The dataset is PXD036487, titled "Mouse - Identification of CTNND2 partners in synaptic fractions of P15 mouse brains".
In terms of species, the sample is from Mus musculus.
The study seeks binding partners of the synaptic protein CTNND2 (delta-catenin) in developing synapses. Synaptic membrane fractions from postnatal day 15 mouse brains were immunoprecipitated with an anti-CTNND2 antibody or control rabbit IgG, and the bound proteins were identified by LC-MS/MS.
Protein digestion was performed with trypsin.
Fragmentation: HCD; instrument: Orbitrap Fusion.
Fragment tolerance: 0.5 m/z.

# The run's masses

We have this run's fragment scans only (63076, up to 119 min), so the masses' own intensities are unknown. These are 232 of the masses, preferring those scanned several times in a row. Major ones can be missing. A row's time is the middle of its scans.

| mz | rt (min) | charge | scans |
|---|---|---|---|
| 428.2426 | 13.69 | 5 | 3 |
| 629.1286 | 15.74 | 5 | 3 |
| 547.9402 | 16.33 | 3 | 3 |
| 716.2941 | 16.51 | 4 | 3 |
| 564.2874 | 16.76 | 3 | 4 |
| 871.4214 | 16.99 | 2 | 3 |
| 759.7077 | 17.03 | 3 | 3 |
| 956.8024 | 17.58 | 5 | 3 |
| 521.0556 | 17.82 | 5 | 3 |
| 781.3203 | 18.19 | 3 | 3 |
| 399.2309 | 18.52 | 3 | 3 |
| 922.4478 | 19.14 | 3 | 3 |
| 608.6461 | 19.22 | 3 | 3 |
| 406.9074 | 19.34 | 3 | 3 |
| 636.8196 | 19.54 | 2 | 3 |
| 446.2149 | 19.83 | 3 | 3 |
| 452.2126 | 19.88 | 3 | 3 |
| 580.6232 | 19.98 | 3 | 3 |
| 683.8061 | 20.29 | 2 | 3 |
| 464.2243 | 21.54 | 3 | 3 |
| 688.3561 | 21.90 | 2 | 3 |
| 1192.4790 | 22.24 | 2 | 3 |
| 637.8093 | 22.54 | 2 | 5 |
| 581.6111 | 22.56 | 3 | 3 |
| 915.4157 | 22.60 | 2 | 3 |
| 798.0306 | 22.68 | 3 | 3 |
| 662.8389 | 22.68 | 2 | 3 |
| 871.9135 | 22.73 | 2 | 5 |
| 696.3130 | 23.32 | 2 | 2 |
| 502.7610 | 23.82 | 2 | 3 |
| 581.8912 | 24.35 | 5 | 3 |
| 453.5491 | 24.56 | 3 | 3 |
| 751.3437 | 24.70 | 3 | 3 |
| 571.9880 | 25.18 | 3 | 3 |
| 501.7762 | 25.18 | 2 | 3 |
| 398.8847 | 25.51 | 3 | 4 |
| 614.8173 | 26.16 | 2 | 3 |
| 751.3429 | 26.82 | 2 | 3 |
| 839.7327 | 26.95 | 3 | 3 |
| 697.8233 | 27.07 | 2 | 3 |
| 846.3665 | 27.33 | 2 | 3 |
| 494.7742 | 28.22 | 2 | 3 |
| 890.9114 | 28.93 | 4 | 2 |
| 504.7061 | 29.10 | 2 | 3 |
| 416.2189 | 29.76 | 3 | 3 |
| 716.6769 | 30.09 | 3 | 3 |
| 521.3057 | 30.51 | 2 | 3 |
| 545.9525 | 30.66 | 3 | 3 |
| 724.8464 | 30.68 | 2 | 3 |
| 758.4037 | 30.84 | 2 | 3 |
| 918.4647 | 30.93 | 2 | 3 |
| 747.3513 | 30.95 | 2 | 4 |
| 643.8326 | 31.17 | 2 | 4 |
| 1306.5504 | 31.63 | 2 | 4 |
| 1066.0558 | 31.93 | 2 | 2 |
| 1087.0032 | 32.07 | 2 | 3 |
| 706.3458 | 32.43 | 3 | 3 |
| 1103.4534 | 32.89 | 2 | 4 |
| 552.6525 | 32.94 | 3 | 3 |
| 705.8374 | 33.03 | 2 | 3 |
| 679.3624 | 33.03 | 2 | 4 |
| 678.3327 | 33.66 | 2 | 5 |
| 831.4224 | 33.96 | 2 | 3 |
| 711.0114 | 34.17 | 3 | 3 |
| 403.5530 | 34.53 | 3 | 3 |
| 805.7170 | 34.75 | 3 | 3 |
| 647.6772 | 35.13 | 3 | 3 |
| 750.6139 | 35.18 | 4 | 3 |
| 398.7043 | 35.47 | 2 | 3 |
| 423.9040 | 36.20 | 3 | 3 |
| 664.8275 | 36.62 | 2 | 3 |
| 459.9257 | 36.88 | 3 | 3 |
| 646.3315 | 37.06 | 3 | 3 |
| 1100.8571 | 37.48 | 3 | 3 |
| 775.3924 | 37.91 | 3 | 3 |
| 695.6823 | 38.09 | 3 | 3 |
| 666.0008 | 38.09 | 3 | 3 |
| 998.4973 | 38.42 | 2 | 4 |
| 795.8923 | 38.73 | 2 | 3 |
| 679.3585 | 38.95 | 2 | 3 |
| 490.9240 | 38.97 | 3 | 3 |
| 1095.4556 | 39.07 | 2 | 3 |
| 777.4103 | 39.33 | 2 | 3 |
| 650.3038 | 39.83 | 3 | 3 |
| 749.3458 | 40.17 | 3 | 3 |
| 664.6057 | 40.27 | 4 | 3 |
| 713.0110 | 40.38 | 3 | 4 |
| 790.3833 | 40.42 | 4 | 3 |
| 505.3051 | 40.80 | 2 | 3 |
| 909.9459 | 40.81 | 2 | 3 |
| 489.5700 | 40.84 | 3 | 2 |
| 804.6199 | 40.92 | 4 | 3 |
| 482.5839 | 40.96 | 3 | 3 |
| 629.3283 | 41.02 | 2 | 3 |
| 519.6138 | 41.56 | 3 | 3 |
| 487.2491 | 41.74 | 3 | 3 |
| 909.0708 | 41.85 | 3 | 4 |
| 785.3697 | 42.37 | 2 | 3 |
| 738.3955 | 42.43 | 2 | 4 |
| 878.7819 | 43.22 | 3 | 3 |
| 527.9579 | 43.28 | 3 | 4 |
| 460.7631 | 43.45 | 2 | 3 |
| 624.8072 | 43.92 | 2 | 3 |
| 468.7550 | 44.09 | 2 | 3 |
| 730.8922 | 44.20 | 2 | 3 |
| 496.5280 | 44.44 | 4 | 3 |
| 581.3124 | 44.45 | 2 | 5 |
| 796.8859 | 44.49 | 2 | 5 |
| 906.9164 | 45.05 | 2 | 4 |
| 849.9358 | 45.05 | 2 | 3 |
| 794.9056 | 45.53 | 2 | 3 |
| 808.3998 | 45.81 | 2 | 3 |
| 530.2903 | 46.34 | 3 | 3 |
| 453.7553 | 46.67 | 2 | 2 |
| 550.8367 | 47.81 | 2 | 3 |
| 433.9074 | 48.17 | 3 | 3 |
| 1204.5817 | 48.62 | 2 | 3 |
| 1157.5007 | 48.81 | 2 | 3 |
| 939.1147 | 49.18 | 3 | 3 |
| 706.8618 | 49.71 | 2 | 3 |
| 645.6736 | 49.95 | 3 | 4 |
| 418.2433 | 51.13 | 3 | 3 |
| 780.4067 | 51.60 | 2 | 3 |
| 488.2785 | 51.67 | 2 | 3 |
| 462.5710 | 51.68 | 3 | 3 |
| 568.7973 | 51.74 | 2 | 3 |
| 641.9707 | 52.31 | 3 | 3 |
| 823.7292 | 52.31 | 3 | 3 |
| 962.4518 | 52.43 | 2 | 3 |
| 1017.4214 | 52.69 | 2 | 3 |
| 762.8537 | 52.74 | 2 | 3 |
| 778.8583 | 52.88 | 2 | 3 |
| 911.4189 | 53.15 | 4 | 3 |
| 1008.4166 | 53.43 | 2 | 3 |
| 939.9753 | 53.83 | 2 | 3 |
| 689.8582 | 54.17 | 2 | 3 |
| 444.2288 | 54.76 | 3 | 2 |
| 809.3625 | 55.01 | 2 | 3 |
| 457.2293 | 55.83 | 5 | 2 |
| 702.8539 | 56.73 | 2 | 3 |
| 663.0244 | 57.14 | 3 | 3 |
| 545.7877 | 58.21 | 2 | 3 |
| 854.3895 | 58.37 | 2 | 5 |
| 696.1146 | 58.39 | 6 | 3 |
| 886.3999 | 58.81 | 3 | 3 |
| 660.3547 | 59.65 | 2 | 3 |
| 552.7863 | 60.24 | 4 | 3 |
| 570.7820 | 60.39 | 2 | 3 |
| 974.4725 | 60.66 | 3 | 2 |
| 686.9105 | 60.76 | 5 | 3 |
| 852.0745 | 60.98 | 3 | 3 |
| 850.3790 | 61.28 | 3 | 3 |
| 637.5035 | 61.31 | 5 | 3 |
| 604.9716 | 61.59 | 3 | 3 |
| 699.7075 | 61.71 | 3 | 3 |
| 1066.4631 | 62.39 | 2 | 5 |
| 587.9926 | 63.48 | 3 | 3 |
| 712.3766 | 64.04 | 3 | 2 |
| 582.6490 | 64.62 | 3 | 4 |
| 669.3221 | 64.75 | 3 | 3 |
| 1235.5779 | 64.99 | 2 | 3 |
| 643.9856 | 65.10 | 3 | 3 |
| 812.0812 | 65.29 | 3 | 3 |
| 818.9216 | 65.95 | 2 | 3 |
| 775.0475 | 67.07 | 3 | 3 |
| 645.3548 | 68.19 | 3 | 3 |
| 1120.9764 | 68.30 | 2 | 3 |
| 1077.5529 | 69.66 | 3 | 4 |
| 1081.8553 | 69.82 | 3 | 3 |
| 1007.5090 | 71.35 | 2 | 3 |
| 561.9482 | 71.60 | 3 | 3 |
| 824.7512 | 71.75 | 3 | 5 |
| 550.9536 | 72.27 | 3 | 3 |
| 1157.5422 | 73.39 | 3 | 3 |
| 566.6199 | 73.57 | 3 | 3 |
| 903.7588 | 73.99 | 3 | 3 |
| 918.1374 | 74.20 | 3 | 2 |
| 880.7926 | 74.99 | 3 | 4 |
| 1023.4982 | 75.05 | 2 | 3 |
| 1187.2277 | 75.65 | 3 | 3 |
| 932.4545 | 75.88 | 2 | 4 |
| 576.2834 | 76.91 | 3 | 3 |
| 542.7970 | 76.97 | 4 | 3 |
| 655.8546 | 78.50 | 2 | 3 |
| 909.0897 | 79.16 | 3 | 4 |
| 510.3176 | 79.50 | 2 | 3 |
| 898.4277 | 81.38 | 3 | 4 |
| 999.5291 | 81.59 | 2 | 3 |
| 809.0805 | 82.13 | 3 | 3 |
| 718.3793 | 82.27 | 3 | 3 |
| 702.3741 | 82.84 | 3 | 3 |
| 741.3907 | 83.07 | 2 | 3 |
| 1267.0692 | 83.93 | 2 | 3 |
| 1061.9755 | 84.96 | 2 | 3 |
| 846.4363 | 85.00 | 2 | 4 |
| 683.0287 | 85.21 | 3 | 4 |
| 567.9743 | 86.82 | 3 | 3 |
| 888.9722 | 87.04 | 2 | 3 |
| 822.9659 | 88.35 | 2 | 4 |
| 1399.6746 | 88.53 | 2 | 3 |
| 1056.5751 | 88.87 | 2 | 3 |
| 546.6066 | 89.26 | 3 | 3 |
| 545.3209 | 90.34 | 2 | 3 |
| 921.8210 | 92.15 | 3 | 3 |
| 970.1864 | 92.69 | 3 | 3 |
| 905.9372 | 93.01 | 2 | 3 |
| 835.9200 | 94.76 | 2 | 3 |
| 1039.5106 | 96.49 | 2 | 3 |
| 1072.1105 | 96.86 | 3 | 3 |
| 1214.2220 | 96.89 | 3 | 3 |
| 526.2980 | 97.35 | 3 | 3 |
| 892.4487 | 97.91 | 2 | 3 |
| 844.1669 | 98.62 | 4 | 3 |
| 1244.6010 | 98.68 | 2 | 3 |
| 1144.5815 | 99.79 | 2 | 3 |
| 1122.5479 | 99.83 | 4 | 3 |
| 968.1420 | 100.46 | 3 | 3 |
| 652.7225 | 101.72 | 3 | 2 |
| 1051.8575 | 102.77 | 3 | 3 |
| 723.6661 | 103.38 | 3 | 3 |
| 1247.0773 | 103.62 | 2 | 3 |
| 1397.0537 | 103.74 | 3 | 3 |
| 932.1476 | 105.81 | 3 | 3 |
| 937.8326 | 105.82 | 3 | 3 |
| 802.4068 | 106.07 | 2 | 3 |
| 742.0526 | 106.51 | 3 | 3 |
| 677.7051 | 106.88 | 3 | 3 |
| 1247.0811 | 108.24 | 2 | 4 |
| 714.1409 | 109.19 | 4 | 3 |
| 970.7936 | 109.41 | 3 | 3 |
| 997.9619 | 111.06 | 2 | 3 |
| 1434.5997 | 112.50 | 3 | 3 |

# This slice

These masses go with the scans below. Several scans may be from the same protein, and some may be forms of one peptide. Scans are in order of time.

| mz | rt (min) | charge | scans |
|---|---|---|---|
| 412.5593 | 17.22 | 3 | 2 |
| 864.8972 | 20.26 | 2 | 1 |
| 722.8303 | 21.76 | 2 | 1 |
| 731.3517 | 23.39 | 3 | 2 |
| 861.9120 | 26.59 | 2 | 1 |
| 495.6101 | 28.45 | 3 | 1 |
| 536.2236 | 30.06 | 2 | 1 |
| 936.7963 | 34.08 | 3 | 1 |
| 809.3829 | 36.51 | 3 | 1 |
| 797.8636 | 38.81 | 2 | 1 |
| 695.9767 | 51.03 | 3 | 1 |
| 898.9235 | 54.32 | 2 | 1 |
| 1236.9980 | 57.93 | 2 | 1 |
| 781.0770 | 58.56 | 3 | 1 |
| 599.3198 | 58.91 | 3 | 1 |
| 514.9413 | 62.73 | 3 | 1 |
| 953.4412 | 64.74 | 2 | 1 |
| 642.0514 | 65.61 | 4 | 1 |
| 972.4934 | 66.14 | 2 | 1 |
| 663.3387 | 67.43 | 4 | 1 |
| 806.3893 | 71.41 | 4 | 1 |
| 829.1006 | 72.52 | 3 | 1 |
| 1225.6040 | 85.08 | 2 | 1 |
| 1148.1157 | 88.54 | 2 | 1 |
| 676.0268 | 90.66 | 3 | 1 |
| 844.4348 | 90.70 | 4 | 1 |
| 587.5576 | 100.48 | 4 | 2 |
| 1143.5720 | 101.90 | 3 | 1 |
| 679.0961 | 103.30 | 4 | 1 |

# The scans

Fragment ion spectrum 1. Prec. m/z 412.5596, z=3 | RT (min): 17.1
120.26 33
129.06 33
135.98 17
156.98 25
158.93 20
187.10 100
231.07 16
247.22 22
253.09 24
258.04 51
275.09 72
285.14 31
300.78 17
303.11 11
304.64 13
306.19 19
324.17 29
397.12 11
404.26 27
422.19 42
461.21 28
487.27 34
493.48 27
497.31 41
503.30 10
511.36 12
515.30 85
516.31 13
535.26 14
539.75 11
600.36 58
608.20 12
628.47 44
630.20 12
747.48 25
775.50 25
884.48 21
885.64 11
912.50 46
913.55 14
Leading candidate: LRTGSLFHHPA, very strong
Assignments: y2 at 187.10; y3 at 324.17; y4 at 461.21; y4++ at 231.07; y5 at 608.20; y5++ at 304.64; b5 at 515.30; b5++ at 258.04; b6 at 628.47; b7 at 775.50; b8 at 912.50; b2-NH3 at 253.09; b5-H2O at 497.31; imm F at 120.26; b5 13C at 516.31; b8 13C at 913.55

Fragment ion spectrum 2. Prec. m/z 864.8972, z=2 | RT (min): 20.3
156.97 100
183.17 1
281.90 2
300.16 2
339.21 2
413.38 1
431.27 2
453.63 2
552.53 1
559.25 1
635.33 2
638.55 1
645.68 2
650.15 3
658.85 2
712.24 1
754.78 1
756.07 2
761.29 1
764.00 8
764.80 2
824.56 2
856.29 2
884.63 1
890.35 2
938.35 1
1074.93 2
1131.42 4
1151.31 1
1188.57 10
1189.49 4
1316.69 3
Leading candidate: DSPLQGGGQQN(deam)SQAGQR, moderate; DSPLQGGGQQNSQ(deam)AGQR, very weak; DSPLQGGGQ(deam)QNSQAGQR, very weak; DSPLQGGGQQ(deam)NSQAGQR, very weak
Assignments, assuming the first: y4 at 431.27; y11 at 1131.42; y12 at 1188.57; y13 at 1316.69; y13++ at 658.85; y15++ at 764.00; y1-H2O at 156.97; y12 13C at 1189.49

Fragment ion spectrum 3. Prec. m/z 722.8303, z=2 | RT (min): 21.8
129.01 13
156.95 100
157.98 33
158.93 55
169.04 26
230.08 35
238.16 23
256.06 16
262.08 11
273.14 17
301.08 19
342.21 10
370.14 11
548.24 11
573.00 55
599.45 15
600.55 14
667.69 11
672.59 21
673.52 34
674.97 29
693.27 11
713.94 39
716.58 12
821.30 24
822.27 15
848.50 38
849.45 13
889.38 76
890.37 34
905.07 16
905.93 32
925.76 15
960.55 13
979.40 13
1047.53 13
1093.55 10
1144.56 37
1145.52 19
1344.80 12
Leading candidate: GGDAPSAPVAADDSSK, strong
Assignments: y7 at 693.27; y9 at 889.38; y10 at 960.55; y11 at 1047.53; y12 at 1144.56; y12++ at 573.00; b3 at 230.08; b4 at 301.08; y1-H2O at 129.01; y13-H2O++ at 599.45; a4 at 273.14; a5 at 370.14; precursor-H2O++ at 713.94; y9 13C at 890.37; y12 13C at 1145.52

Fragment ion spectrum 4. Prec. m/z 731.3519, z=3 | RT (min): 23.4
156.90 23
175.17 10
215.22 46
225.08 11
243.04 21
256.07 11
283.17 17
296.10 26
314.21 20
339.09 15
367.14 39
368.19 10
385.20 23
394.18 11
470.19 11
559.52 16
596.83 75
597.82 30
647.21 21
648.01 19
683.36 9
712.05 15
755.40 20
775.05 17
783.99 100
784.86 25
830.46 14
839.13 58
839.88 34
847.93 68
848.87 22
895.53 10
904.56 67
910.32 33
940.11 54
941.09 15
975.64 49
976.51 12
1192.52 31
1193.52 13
Leading candidate: ELAALQGSETPGKGGGSSSSSER, very strong
Assignments: y1 at 175.17; y5++ at 283.17; y10 at 910.32; y13 at 1192.52; y13++ at 596.83; y14++ at 647.21; y15++ at 712.05; y16++ at 755.40; y17++ at 783.99; y18++ at 847.93; y19++ at 904.56; y20++ at 940.11; y21++ at 975.64; b2 at 243.04; b3 at 314.21; b4 at 385.20; b7 at 683.36; y17-H2O++ at 775.05; y19-H2O++ at 895.53; b2-H2O at 225.08; b3-H2O at 296.10; b4-H2O at 367.14; a2 at 215.22; b4-H2O 13C at 368.19; y13 13C at 1193.52

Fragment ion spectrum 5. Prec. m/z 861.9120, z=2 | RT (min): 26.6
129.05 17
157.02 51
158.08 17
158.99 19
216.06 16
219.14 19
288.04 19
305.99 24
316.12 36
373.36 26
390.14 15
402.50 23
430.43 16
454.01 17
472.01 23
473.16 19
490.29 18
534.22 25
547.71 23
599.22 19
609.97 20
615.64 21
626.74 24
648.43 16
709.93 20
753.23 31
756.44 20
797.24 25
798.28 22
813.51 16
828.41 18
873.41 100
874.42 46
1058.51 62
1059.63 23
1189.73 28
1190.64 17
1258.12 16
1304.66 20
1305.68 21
Leading candidate: SMSLDMGQPSQANTKK, strong
Assignments: y4 at 490.29; y8 at 873.41; y10 at 1058.51; y11 at 1189.73; y12 at 1304.66; y14++ at 753.23; b2 at 219.14; b3 at 305.99; b5 at 534.22; y1-H2O at 129.05; b3-H2O at 288.04; y8 13C at 874.42; y10 13C at 1059.63; y11 13C at 1190.64

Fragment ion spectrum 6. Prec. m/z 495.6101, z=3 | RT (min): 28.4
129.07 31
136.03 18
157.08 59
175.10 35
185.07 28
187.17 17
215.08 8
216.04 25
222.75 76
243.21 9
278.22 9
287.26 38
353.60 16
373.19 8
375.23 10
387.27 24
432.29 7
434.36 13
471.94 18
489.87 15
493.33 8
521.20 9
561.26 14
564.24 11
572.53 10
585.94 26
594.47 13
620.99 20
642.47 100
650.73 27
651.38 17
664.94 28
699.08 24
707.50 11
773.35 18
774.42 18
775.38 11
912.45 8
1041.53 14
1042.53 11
Leading candidate: ALLEREAEEIRR, very strong
Assignments: y1 at 175.10; y3++ at 222.75; y4++ at 287.26; y6 at 773.35; y6++ at 387.27; y8+++ at 353.60; y9++ at 594.47; y10++ at 650.73; y10+++ at 434.36; y11++ at 707.50; b2 at 185.07; b8 at 912.45; b9 at 1041.53; a2 or y1-H2O at 157.08; precursor-H2O+++ at 489.87; b9 13C at 1042.53

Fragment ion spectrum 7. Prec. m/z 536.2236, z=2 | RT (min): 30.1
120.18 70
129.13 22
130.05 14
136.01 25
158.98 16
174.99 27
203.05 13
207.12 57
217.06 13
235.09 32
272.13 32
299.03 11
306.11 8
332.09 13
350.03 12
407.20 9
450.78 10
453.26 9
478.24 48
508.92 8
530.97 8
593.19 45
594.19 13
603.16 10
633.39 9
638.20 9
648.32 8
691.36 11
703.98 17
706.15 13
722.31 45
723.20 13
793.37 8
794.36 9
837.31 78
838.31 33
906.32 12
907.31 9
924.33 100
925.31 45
Leading candidate: FSDEDATRM, very strong
Assignments: y2 at 306.11; y3 at 407.20; y4 at 478.24; y5 at 593.19; y6 at 722.31; y7 at 837.31; y8 at 924.33; b2 at 235.09; b3 at 350.03; b5 at 594.19; y8-H2O at 906.32; b2-H2O at 217.06; b3-H2O at 332.09; a2 at 207.12; y6 13C at 723.20; y7 13C at 838.31; y8 13C at 925.31

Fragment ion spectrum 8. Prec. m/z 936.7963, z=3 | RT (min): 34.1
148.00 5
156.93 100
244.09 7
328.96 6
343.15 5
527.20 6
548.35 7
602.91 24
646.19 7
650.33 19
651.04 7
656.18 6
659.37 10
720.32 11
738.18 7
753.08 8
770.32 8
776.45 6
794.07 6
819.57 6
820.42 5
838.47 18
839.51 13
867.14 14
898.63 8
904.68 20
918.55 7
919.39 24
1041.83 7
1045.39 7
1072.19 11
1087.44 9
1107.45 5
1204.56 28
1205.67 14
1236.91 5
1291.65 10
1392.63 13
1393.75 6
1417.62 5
Leading candidate: SRVPLGSSSSSANSVTSPSSNVTAGTSQR, strong
Assignments: y5 at 548.35; y7 at 720.32; y8 at 819.57; y11 at 1107.45; y12 at 1204.56; y12++ at 602.91; y13 at 1291.65; y13++ at 646.19; y14 at 1392.63; b2 at 244.09; b3 at 343.15; b11 at 1045.39; b14++ at 659.37; y1-H2O at 156.93; b14-H2O++ at 650.33; b17-H2O++ at 794.07; y12 13C at 1205.67; y14 13C at 1393.75

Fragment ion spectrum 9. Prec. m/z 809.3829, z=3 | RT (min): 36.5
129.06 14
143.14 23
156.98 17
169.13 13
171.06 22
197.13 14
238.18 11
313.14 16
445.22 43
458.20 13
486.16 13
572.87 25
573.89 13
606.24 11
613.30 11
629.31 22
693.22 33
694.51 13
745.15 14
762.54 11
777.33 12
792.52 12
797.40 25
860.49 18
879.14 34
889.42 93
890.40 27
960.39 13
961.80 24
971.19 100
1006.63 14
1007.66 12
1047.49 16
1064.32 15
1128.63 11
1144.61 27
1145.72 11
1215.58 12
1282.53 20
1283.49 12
Relative to scan 3, this peptide measures about 981.48 Da heavier. Recurring here: that scan's y7, y9, y10, y11, y12 and y12++. Moved by the same mass: scan 3's b4 to 1282.53 (b14 here).
Leading candidate: GLEDAPSPSKGGDAPSAPVAADDSSK, very strong
Assignments: y7 at 693.22; y9 at 889.42; y9++ at 445.22; y10 at 960.39; y11 at 1047.49; y12 at 1144.61; y12++ at 572.87; y13 at 1215.58; y15++ at 694.51; y19++ at 879.14; y21++ at 971.19; y22++ at 1006.63; y23++ at 1064.32; y24++ at 1128.63; b2 at 171.06; b5 at 486.16; b13++ at 606.24; b14 at 1282.53; y1-H2O at 129.06; a2 at 143.14; a5 at 458.20; y9 13C at 890.40; y12 13C at 1145.72; b14 13C at 1283.49

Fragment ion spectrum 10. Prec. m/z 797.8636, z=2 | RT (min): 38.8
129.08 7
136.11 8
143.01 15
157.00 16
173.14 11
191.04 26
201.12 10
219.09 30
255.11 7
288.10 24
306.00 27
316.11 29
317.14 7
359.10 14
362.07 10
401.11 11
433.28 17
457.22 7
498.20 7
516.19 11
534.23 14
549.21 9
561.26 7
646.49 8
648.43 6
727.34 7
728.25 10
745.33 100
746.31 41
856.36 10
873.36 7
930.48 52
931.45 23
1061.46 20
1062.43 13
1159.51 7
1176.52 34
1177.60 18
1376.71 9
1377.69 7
Relative to scan 5, this peptide measures about 128.10 Da lighter. The peaks in common include that scan's b2, b3 and b5. Moved by the same mass: that scan's y4 to 362.07 (y3 here), y8 to 745.33 (y7 here), y10 to 930.48 (y9 here), y11 to 1061.46 (y10 here), y12 to 1176.52 (y11 here).
Leading candidate: SMSLDMGQPSQANTK, very strong
Assignments: y3 at 362.07; y4 at 433.28; y5 at 561.26; y6 at 648.43; y7 at 745.33; y8 at 873.36; y9 at 930.48; y10 at 1061.46; y11 at 1176.52; y13 at 1376.71; b2 at 219.09; b3 at 306.00; b5 at 534.23; y1-H2O at 129.08; y7-H2O at 727.34; y8-NH3 at 856.36; y11-NH3 at 1159.51; b2-H2O at 201.12; b3-H2O at 288.10; b4-H2O at 401.11; b5-H2O at 516.19; a2 at 191.04; y7 13C at 746.31; y9 13C at 931.45; y10 13C at 1062.43; y11 13C at 1177.60; y13 13C at 1377.69

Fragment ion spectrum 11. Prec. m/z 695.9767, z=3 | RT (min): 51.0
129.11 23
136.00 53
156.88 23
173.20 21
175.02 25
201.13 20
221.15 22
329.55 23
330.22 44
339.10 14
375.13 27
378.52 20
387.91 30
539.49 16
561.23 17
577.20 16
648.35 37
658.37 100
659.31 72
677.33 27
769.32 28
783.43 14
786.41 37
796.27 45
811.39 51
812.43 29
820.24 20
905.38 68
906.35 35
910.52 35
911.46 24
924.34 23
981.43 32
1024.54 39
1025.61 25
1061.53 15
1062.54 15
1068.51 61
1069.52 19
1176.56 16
Leading candidate: NHPQLSPMISGQDEDMMR, strong
Assignments: y1 at 175.02; y6 at 796.27; y7 at 924.34; y8 at 981.43; y9 at 1068.51; y17+++ at 658.37; b6 at 677.33; b6++ at 339.10; b7++ at 387.91; b8 at 905.38; b8 13C at 906.35; y9 13C at 1069.52

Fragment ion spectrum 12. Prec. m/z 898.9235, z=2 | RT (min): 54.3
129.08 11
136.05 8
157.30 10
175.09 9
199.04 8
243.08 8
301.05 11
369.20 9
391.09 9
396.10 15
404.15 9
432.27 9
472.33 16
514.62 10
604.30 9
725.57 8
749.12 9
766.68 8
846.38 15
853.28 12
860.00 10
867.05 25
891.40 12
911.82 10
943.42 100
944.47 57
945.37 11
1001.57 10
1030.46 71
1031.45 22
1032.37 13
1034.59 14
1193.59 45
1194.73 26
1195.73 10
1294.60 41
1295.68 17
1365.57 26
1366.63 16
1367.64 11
Leading candidate: SSSGLATYSPPMGAVSER, very strong
Assignments: y3 at 391.09; y8 at 846.38; y9 at 943.42; y9++ at 472.33; y10 at 1030.46; y11 at 1193.59; y12 at 1294.60; y13 at 1365.57; b5 at 432.27; b7 at 604.30; b4-H2O at 301.05; a5 at 404.15; y1 or b2 at 175.09; imm Y at 136.05; y9 13C at 944.47; y10 13C at 1031.45; y11 13C at 1194.73; y12 13C at 1295.68; y13 13C at 1366.63

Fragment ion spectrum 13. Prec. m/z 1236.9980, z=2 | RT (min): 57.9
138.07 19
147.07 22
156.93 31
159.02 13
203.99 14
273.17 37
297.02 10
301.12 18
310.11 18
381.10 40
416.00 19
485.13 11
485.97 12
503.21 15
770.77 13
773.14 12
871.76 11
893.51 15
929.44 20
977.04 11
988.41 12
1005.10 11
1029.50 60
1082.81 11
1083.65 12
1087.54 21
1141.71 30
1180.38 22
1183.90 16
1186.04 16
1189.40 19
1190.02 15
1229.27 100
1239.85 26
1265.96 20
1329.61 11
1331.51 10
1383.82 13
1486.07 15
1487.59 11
Leading candidate: no reliable match

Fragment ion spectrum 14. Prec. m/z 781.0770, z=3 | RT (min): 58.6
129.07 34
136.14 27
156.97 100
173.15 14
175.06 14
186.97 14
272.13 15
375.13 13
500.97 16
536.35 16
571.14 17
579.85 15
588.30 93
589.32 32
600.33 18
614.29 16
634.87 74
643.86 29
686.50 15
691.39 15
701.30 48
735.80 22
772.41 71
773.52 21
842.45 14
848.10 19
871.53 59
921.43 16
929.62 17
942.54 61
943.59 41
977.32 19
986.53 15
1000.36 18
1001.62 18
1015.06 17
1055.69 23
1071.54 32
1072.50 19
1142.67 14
Leading candidate: IQRMPSESAAQSLAVALPSQTR, very strong
Assignments: y1 at 175.06; y5 at 588.30; y6 at 701.30; y7 at 772.41; y8 at 871.53; y9 at 942.54; y10 at 1055.69; y11 at 1142.67; b7 at 842.45; b9 at 1000.36; b9++ at 500.97; b10 at 1071.54; b10++ at 536.35; b11++ at 600.33; b12++ at 643.86; b14++ at 735.80; b12-H2O++ at 634.87; b13-H2O++ at 691.39; y5 13C at 589.32; y7 13C at 773.52; y9 13C at 943.59; b10 13C at 1072.50

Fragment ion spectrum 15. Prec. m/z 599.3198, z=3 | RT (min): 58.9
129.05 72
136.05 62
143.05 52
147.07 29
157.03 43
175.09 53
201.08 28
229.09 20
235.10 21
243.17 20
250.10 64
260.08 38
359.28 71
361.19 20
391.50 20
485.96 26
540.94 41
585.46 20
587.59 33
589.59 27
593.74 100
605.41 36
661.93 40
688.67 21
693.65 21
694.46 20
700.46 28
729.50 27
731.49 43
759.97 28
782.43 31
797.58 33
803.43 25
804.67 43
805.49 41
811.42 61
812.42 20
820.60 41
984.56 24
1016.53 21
Leading candidate: GLFRLESFESLRGER, very strong
Assignments: y1 at 175.09; y3 at 361.19; y9++ at 540.94; y10++ at 605.41; y11++ at 661.93; b5 at 587.59; b7 at 803.43; b14++ at 811.42; y1-H2O at 157.03; y6-NH3 at 700.46; a2 at 143.05; precursor-H2O+++ at 593.74

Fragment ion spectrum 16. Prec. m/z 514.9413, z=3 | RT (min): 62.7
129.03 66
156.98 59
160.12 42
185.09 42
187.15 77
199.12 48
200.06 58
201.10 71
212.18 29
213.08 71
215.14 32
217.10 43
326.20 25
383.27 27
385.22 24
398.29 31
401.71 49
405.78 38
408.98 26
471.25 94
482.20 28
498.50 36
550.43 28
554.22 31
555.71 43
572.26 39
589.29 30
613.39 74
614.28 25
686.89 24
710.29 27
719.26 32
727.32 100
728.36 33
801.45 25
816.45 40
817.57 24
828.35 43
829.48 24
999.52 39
Leading candidate: NMRLPDPFTPNLK, very strong
Assignments: y4 at 471.25; y5 at 572.26; y6 at 719.26; y7 at 816.45; y7++ at 408.98; b6 at 727.32; y1-H2O at 129.03; b6-NH3 at 710.29; b6 13C at 728.36; y7 13C at 817.57

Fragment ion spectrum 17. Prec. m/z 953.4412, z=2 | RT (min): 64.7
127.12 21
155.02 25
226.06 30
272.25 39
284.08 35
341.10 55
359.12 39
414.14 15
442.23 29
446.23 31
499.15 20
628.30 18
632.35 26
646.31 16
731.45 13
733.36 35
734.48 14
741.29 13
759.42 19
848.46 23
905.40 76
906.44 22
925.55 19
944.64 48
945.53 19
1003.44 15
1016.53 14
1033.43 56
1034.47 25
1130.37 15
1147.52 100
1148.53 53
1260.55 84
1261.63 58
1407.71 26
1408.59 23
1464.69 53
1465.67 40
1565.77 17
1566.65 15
Leading candidate: GPADTGFLNQGDTWSSPR, very strong
Assignments: y2 at 272.25; y3 at 359.12; y4 at 446.23; y5 at 632.35; y6 at 733.36; y7 at 848.46; y8 at 905.40; y9 at 1033.43; y10 at 1147.52; y11 at 1260.55; y12 at 1407.71; y13 at 1464.69; y14 at 1565.77; b2 at 155.02; b3 at 226.06; b4 at 341.10; b5 at 442.23; b6 at 499.15; b7 at 646.31; b8 at 759.42; y9-NH3 at 1016.53; b7-H2O at 628.30; b8-H2O at 741.29; a2 at 127.12; a5 at 414.14; a8 at 731.45; precursor-H2O++ at 944.64; y6 13C at 734.48; y8 13C at 906.44; y9 13C at 1034.47; y10 13C at 1148.53; y11 13C at 1261.63; y12 13C at 1408.59; y13 13C at 1465.67; y14 13C at 1566.65

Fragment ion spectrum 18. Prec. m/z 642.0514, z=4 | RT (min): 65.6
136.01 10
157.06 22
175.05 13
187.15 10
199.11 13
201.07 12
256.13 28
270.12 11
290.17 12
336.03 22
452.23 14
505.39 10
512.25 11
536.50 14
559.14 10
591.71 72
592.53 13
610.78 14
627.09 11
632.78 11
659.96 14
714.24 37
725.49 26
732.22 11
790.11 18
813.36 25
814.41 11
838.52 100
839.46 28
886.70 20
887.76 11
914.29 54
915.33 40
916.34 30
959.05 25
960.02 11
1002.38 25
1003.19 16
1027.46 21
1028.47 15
Leading candidate: GMFLISSGPPEMYEVHAASRDDR, very strong
Assignments: y1 at 175.05; y2 at 290.17; y11++ at 659.96; y12++ at 725.49; y14++ at 838.52; y15++ at 886.70; y15+++ at 591.71; y16+++ at 610.78; y17++ at 959.05; y18++ at 1002.38; b3 at 336.03; y1-H2O at 157.06; b11++ or y14+++ at 559.14; y13++ or y7 at 790.11; imm Y at 136.01

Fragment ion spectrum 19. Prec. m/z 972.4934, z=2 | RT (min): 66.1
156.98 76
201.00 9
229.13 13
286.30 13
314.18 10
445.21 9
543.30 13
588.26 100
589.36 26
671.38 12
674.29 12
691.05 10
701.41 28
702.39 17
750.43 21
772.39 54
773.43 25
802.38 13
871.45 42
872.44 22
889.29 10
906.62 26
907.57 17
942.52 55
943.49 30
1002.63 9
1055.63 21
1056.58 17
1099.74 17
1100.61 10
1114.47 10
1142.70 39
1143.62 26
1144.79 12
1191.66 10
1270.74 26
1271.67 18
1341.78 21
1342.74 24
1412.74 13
Against scan 14, this peptide measures about 397.24 Da lighter. The peaks in common include that scan's y5, y6, y7, y8, y9, y10 and y11. Moved by the same mass: scan 14's b7 to 445.21 (b4 here), b10 to 674.29 (b7 here).
Leading candidate: MPSESAAQSLAVALPSQTR, very strong
Assignments: y5 at 588.26; y6 at 701.41; y7 at 772.39; y8 at 871.45; y9 at 942.52; y10 at 1055.63; y11 at 1142.70; y12 at 1270.74; y13 at 1341.78; y13++ at 671.38; y14 at 1412.74; y15++ at 750.43; b2 at 229.13; b4 at 445.21; b7 at 674.29; b8 at 802.38; b9 at 889.29; y1-H2O at 156.98; a2 at 201.00; y5 13C at 589.36; y7 13C at 773.43; y8 13C at 872.44; y9 13C at 943.49; y10 13C at 1056.58; y11 13C at 1143.62; y12 13C at 1271.67

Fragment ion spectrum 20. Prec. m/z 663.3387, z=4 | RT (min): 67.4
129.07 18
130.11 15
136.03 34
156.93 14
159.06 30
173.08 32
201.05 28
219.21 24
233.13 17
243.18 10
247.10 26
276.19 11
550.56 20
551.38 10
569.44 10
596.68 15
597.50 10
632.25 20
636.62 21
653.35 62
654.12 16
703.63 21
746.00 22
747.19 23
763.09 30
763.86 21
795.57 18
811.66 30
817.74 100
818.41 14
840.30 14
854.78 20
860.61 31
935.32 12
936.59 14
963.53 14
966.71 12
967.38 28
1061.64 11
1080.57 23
Leading candidate: AEYLLREWVNLYHSAAAGRDSTK, strong
Assignments: y10 at 963.53; y12++ at 632.25; y14++ at 746.00; y15++ at 795.57; y21+++ at 817.74; y22+++ at 860.61; b2 at 201.05; b8 at 1061.64; y1-H2O at 129.07; y21-H2O+++ at 811.66; a2 at 173.08; imm Y at 136.03; imm W at 159.06

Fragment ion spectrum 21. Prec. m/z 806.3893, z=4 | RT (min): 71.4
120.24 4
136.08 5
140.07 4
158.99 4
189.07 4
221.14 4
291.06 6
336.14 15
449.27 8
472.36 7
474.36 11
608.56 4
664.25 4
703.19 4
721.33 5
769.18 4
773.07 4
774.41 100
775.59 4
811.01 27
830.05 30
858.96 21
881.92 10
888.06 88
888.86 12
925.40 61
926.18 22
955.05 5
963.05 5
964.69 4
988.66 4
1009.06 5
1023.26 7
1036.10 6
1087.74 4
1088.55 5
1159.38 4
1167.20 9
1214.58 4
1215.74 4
Compared with scan 18, the neutral mass is about 657.35 Da heavier. The peaks in common include scan 18's b3. Moved by the same mass, divided by the ion's charge: scan 18's y11++ to 988.66 (y16++ here), y14++ to 1167.20 (y19++ here), y16+++ to 830.05 (y21+++ here).
Leading candidate: GMFLISSGPPEMYEVHAASRDDRTTWIR, strong
Assignments: y3 at 474.36; y16++ at 988.66; y17+++ at 703.19; y19++ at 1167.20; y21+++ at 830.05; y22+++ at 858.96; y23+++ at 888.06; y24+++ at 925.40; b2 at 189.07; b3 at 336.14; b4 at 449.27; y23-H2O+++ at 881.92; a11 at 1088.55; y20+++ or b15-H2O++ at 811.01; imm F at 120.24; imm Y at 136.08; imm W at 158.99

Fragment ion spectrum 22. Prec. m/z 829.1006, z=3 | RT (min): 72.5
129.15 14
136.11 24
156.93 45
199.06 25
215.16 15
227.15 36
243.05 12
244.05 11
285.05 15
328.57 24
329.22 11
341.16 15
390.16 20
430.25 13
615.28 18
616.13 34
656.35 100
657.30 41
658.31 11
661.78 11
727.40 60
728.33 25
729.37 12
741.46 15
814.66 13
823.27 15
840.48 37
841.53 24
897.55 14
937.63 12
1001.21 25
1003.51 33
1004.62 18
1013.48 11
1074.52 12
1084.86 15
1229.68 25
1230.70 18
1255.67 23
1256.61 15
Leading candidate: LENGLIKEPCGTPEYLAPEVVGR at M+1, strong
Assignments: y4 at 430.25; y6 at 656.35; y7 at 727.40; y8 at 840.48; y9 at 1003.51; y11 at 1229.68; y11++ at 615.28; y17+++ at 616.13; b2 at 243.05; b8 at 897.55; b12 at 1255.67; b14++ at 741.46; a2 at 215.16; a3 at 329.22; imm Y at 136.11; y6 13C at 657.30; y7 13C at 728.33; y8 13C at 841.53; y9 13C at 1004.62; y11 13C at 1230.70; b12 13C at 1256.61

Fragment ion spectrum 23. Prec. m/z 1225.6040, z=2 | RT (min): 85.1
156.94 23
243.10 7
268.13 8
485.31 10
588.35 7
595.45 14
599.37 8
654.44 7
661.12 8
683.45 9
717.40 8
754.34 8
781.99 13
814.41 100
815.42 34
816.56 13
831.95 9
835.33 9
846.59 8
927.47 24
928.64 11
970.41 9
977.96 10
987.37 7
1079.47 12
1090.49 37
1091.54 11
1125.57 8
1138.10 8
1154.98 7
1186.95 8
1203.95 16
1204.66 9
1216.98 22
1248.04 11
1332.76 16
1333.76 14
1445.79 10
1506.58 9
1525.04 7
Leading candidate: QNSATESAESIEIYIPEAQTRL, strong
Assignments: y5 at 588.35; y6 at 717.40; y7 at 814.41; y8 at 927.47; y9 at 1090.49; y10 at 1203.95; y11 at 1332.76; y12 at 1445.79; b2 at 243.10; b5-NH3 at 485.31; b10-H2O at 987.37; b14-NH3 at 1506.58; y7 13C at 815.42; y8 13C at 928.64; y9 13C at 1091.54; y11 13C at 1333.76

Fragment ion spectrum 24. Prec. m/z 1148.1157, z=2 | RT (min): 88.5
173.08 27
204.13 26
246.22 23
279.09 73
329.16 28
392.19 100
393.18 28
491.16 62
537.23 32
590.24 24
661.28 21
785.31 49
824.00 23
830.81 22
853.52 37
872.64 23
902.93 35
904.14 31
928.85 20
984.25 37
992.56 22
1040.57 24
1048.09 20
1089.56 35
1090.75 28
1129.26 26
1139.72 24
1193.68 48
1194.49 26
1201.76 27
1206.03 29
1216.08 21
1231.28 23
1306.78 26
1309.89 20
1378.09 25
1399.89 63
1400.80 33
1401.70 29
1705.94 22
Leading candidate: DYLVVAQEALSAQKEIYQVK, very strong
Assignments: y2 at 246.22; y4 at 537.23; y10 at 1193.68; y11 at 1306.78; y15 at 1705.94; y15++ at 853.52; y16++ at 902.93; b2 at 279.09; b3 at 392.19; b4 at 491.16; b5 at 590.24; b6 at 661.28; y9-NH3 at 1089.56; b3 13C at 393.18; y10 13C at 1194.49

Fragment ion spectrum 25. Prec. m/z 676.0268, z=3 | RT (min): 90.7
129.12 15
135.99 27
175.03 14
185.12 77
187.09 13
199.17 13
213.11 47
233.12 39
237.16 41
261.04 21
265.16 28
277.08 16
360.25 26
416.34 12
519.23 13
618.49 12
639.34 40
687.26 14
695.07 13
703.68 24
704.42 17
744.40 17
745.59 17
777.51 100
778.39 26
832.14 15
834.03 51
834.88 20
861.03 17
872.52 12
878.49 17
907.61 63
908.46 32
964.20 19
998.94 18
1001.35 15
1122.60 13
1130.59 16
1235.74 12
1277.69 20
Leading candidate: VLFLFEFEEQAKELQR, very strong
Assignments: y1 at 175.03; y3 at 416.34; y6 at 744.40; y7 at 872.52; y9 at 1130.59; y10 at 1277.69; y10++ at 639.34; y11++ at 703.68; y12++ at 777.51; y13++ at 834.03; y14++ at 907.61; y15++ at 964.20; b2 at 213.11; b3 at 360.25; b4++ at 237.16; y11-H2O++ at 695.07; b7-H2O at 878.49; a2 at 185.12

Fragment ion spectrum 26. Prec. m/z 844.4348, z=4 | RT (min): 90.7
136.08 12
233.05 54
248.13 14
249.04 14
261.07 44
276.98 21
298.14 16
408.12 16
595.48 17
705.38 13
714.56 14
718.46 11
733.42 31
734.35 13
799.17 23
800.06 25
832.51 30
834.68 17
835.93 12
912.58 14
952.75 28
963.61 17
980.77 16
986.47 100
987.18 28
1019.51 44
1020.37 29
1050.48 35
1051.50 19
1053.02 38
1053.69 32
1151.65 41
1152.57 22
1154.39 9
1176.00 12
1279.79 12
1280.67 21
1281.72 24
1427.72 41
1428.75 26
Leading candidate: none found

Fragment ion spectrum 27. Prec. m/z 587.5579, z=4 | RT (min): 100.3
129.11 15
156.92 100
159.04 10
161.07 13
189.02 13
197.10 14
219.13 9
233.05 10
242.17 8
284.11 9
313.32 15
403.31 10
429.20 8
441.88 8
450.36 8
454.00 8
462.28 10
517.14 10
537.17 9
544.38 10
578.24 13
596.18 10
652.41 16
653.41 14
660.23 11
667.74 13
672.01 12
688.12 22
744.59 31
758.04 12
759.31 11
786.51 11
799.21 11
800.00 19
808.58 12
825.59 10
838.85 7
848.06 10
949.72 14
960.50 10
Leading candidate: TSPDAFIQLALQLAHYKDMGK, very strong
Assignments: y4 at 450.36; y5 at 578.24; y10++ at 596.18; y11++ at 652.41; y13++ at 744.59; y14++ at 808.58; b2 at 189.02; b17++ at 949.72; y1-H2O at 129.11; y11-H2O+++ at 429.20; a2 at 161.07; y12++ or y18+++ at 688.12

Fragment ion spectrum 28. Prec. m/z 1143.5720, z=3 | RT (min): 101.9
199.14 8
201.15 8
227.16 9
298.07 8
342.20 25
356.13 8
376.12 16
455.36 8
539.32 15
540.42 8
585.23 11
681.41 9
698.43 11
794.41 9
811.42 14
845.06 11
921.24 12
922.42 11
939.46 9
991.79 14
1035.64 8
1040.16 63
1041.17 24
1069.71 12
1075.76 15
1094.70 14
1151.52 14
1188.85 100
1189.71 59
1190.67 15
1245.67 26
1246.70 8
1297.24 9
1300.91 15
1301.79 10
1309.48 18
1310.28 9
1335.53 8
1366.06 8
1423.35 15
Leading candidate: unassigned

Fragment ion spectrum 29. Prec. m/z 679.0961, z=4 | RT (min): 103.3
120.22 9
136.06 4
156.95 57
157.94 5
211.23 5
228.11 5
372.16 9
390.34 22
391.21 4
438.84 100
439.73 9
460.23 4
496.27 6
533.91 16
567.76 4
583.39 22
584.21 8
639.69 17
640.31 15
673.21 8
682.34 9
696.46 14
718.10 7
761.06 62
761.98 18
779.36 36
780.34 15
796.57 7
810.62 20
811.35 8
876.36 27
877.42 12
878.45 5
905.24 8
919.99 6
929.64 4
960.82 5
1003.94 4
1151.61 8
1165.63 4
Leading candidate: YAHLSDELHVLIEVFAPPGEAYSR, very strong
Assignments: y4 at 496.27; y6 at 682.34; y7 at 779.36; y7++ at 390.34; y8 at 876.36; y8++ at 438.84; b3 at 372.16; b9++ at 533.91; b10 at 1165.63; b10++ at 583.39; b11++ at 640.31; b12++ at 696.46; b13++ at 761.06; b14++ at 810.62; y1-H2O at 156.95; imm F at 120.22; y7 13C at 780.34; y8 13C at 877.42

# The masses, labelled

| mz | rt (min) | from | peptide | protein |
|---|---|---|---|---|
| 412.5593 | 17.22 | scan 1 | LRTGSLFHHPA | Prodh |
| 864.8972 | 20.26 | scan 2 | DSPLQGGGQQN(deam)SQAGQR (site uncertain) | non-specific serine/threonine protein kinase (Q6ZQ68) |
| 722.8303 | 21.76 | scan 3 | GGDAPSAPVAADDSSK | Tspyl4 |
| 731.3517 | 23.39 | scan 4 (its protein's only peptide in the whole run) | ELAALQGSETPGKGGGSSSSSER | Chrm1 (rests on one peptide) |
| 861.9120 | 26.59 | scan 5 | SMSLDMGQPSQANTKK | Nf1 |
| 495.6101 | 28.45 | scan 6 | ALLEREAEEIRR | Arhgef2 |
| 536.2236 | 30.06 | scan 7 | FSDEDATRM | Dclk1 |
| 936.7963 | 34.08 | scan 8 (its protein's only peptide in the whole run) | SRVPLGSSSSSANSVTSPSSNVTAGTSQR | Nhs (rests on one peptide) |
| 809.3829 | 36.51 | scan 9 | GLEDAPSPSKGGDAPSAPVAADDSSK | Tspyl4 |
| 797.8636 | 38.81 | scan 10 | SMSLDMGQPSQANTK | Nf1 |
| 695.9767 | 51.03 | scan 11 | NHPQLSPMISGQDEDMMR | Tspyl4 |
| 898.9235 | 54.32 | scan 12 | SSSGLATYSPPMGAVSER | Nf1 |
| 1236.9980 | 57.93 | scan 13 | unknown | - |
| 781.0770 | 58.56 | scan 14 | IQRMPSESAAQSLAVALPSQTR | Plrg1 |
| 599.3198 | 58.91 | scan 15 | GLFRLESFESLRGER | Arhgef2 |
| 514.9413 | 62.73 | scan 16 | NMRLPDPFTPNLK | Cnot1 |
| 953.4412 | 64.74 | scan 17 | GPADTGFLNQGDTWSSPR | Psd |
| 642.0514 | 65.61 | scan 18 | GMFLISSGPPEMYEVHAASRDDR | Arhgef2 |
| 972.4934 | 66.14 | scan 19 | MPSESAAQSLAVALPSQTR | Plrg1 |
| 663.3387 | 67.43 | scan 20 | AEYLLREWVNLYHSAAAGRDSTK | Cnot1 |
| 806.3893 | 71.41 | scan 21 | GMFLISSGPPEMYEVHAASRDDRTTWIR | Arhgef2 |
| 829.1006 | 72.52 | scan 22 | LENGLIKEPCGTPEYLAPEVVGR at M+1 | Camkv |
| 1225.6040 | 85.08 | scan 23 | QNSATESAESIEIYIPEAQTRL | Dlgap1 |
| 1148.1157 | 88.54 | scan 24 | DYLVVAQEALSAQKEIYQVK | Wwc1 |
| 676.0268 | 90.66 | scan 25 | VLFLFEFEEQAKELQR | Elp1 |
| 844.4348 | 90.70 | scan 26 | unknown | - |
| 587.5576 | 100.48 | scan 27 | TSPDAFIQLALQLAHYKDMGK | Cpt1a |
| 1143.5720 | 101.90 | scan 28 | unknown | - |
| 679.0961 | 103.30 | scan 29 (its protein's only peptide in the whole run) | YAHLSDELHVLIEVFAPPGEAYSR | Khdrbs2 (rests on one peptide) |

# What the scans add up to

- Scans 3, 9 and 11: 3 peptides of Testis-specific Y-encoded-like protein 4 (Tspyl4, Q8VD63). These scans cover residues 81-106 and 252-269 of its 406 residues.
- Scans 5, 10 and 12: 3 peptides of Neurofibromin (Nf1, Q04690). These scans cover residues 858-875 and 2523-2538 of its 2841 residues.
- Scans 6, 15, 18 and 21: 4 peptides of Rho guanine nucleotide exchange factor 2 (Arhgef2, Q60875). These scans cover residues 538-565, 640-654 and 846-857 of its 985 residues.
- Scans 14 and 19: 2 peptides of Pleiotropic regulator 1 (Plrg1, Q922V4). These scans cover residues 114-135 of its 513 residues.
- Scans 16 and 20: 2 peptides of CCR4-NOT transcription complex subunit 1 (Cnot1, Q6ZQ08). These scans cover residues 1851-1873 and 2138-2150 of its 2375 residues.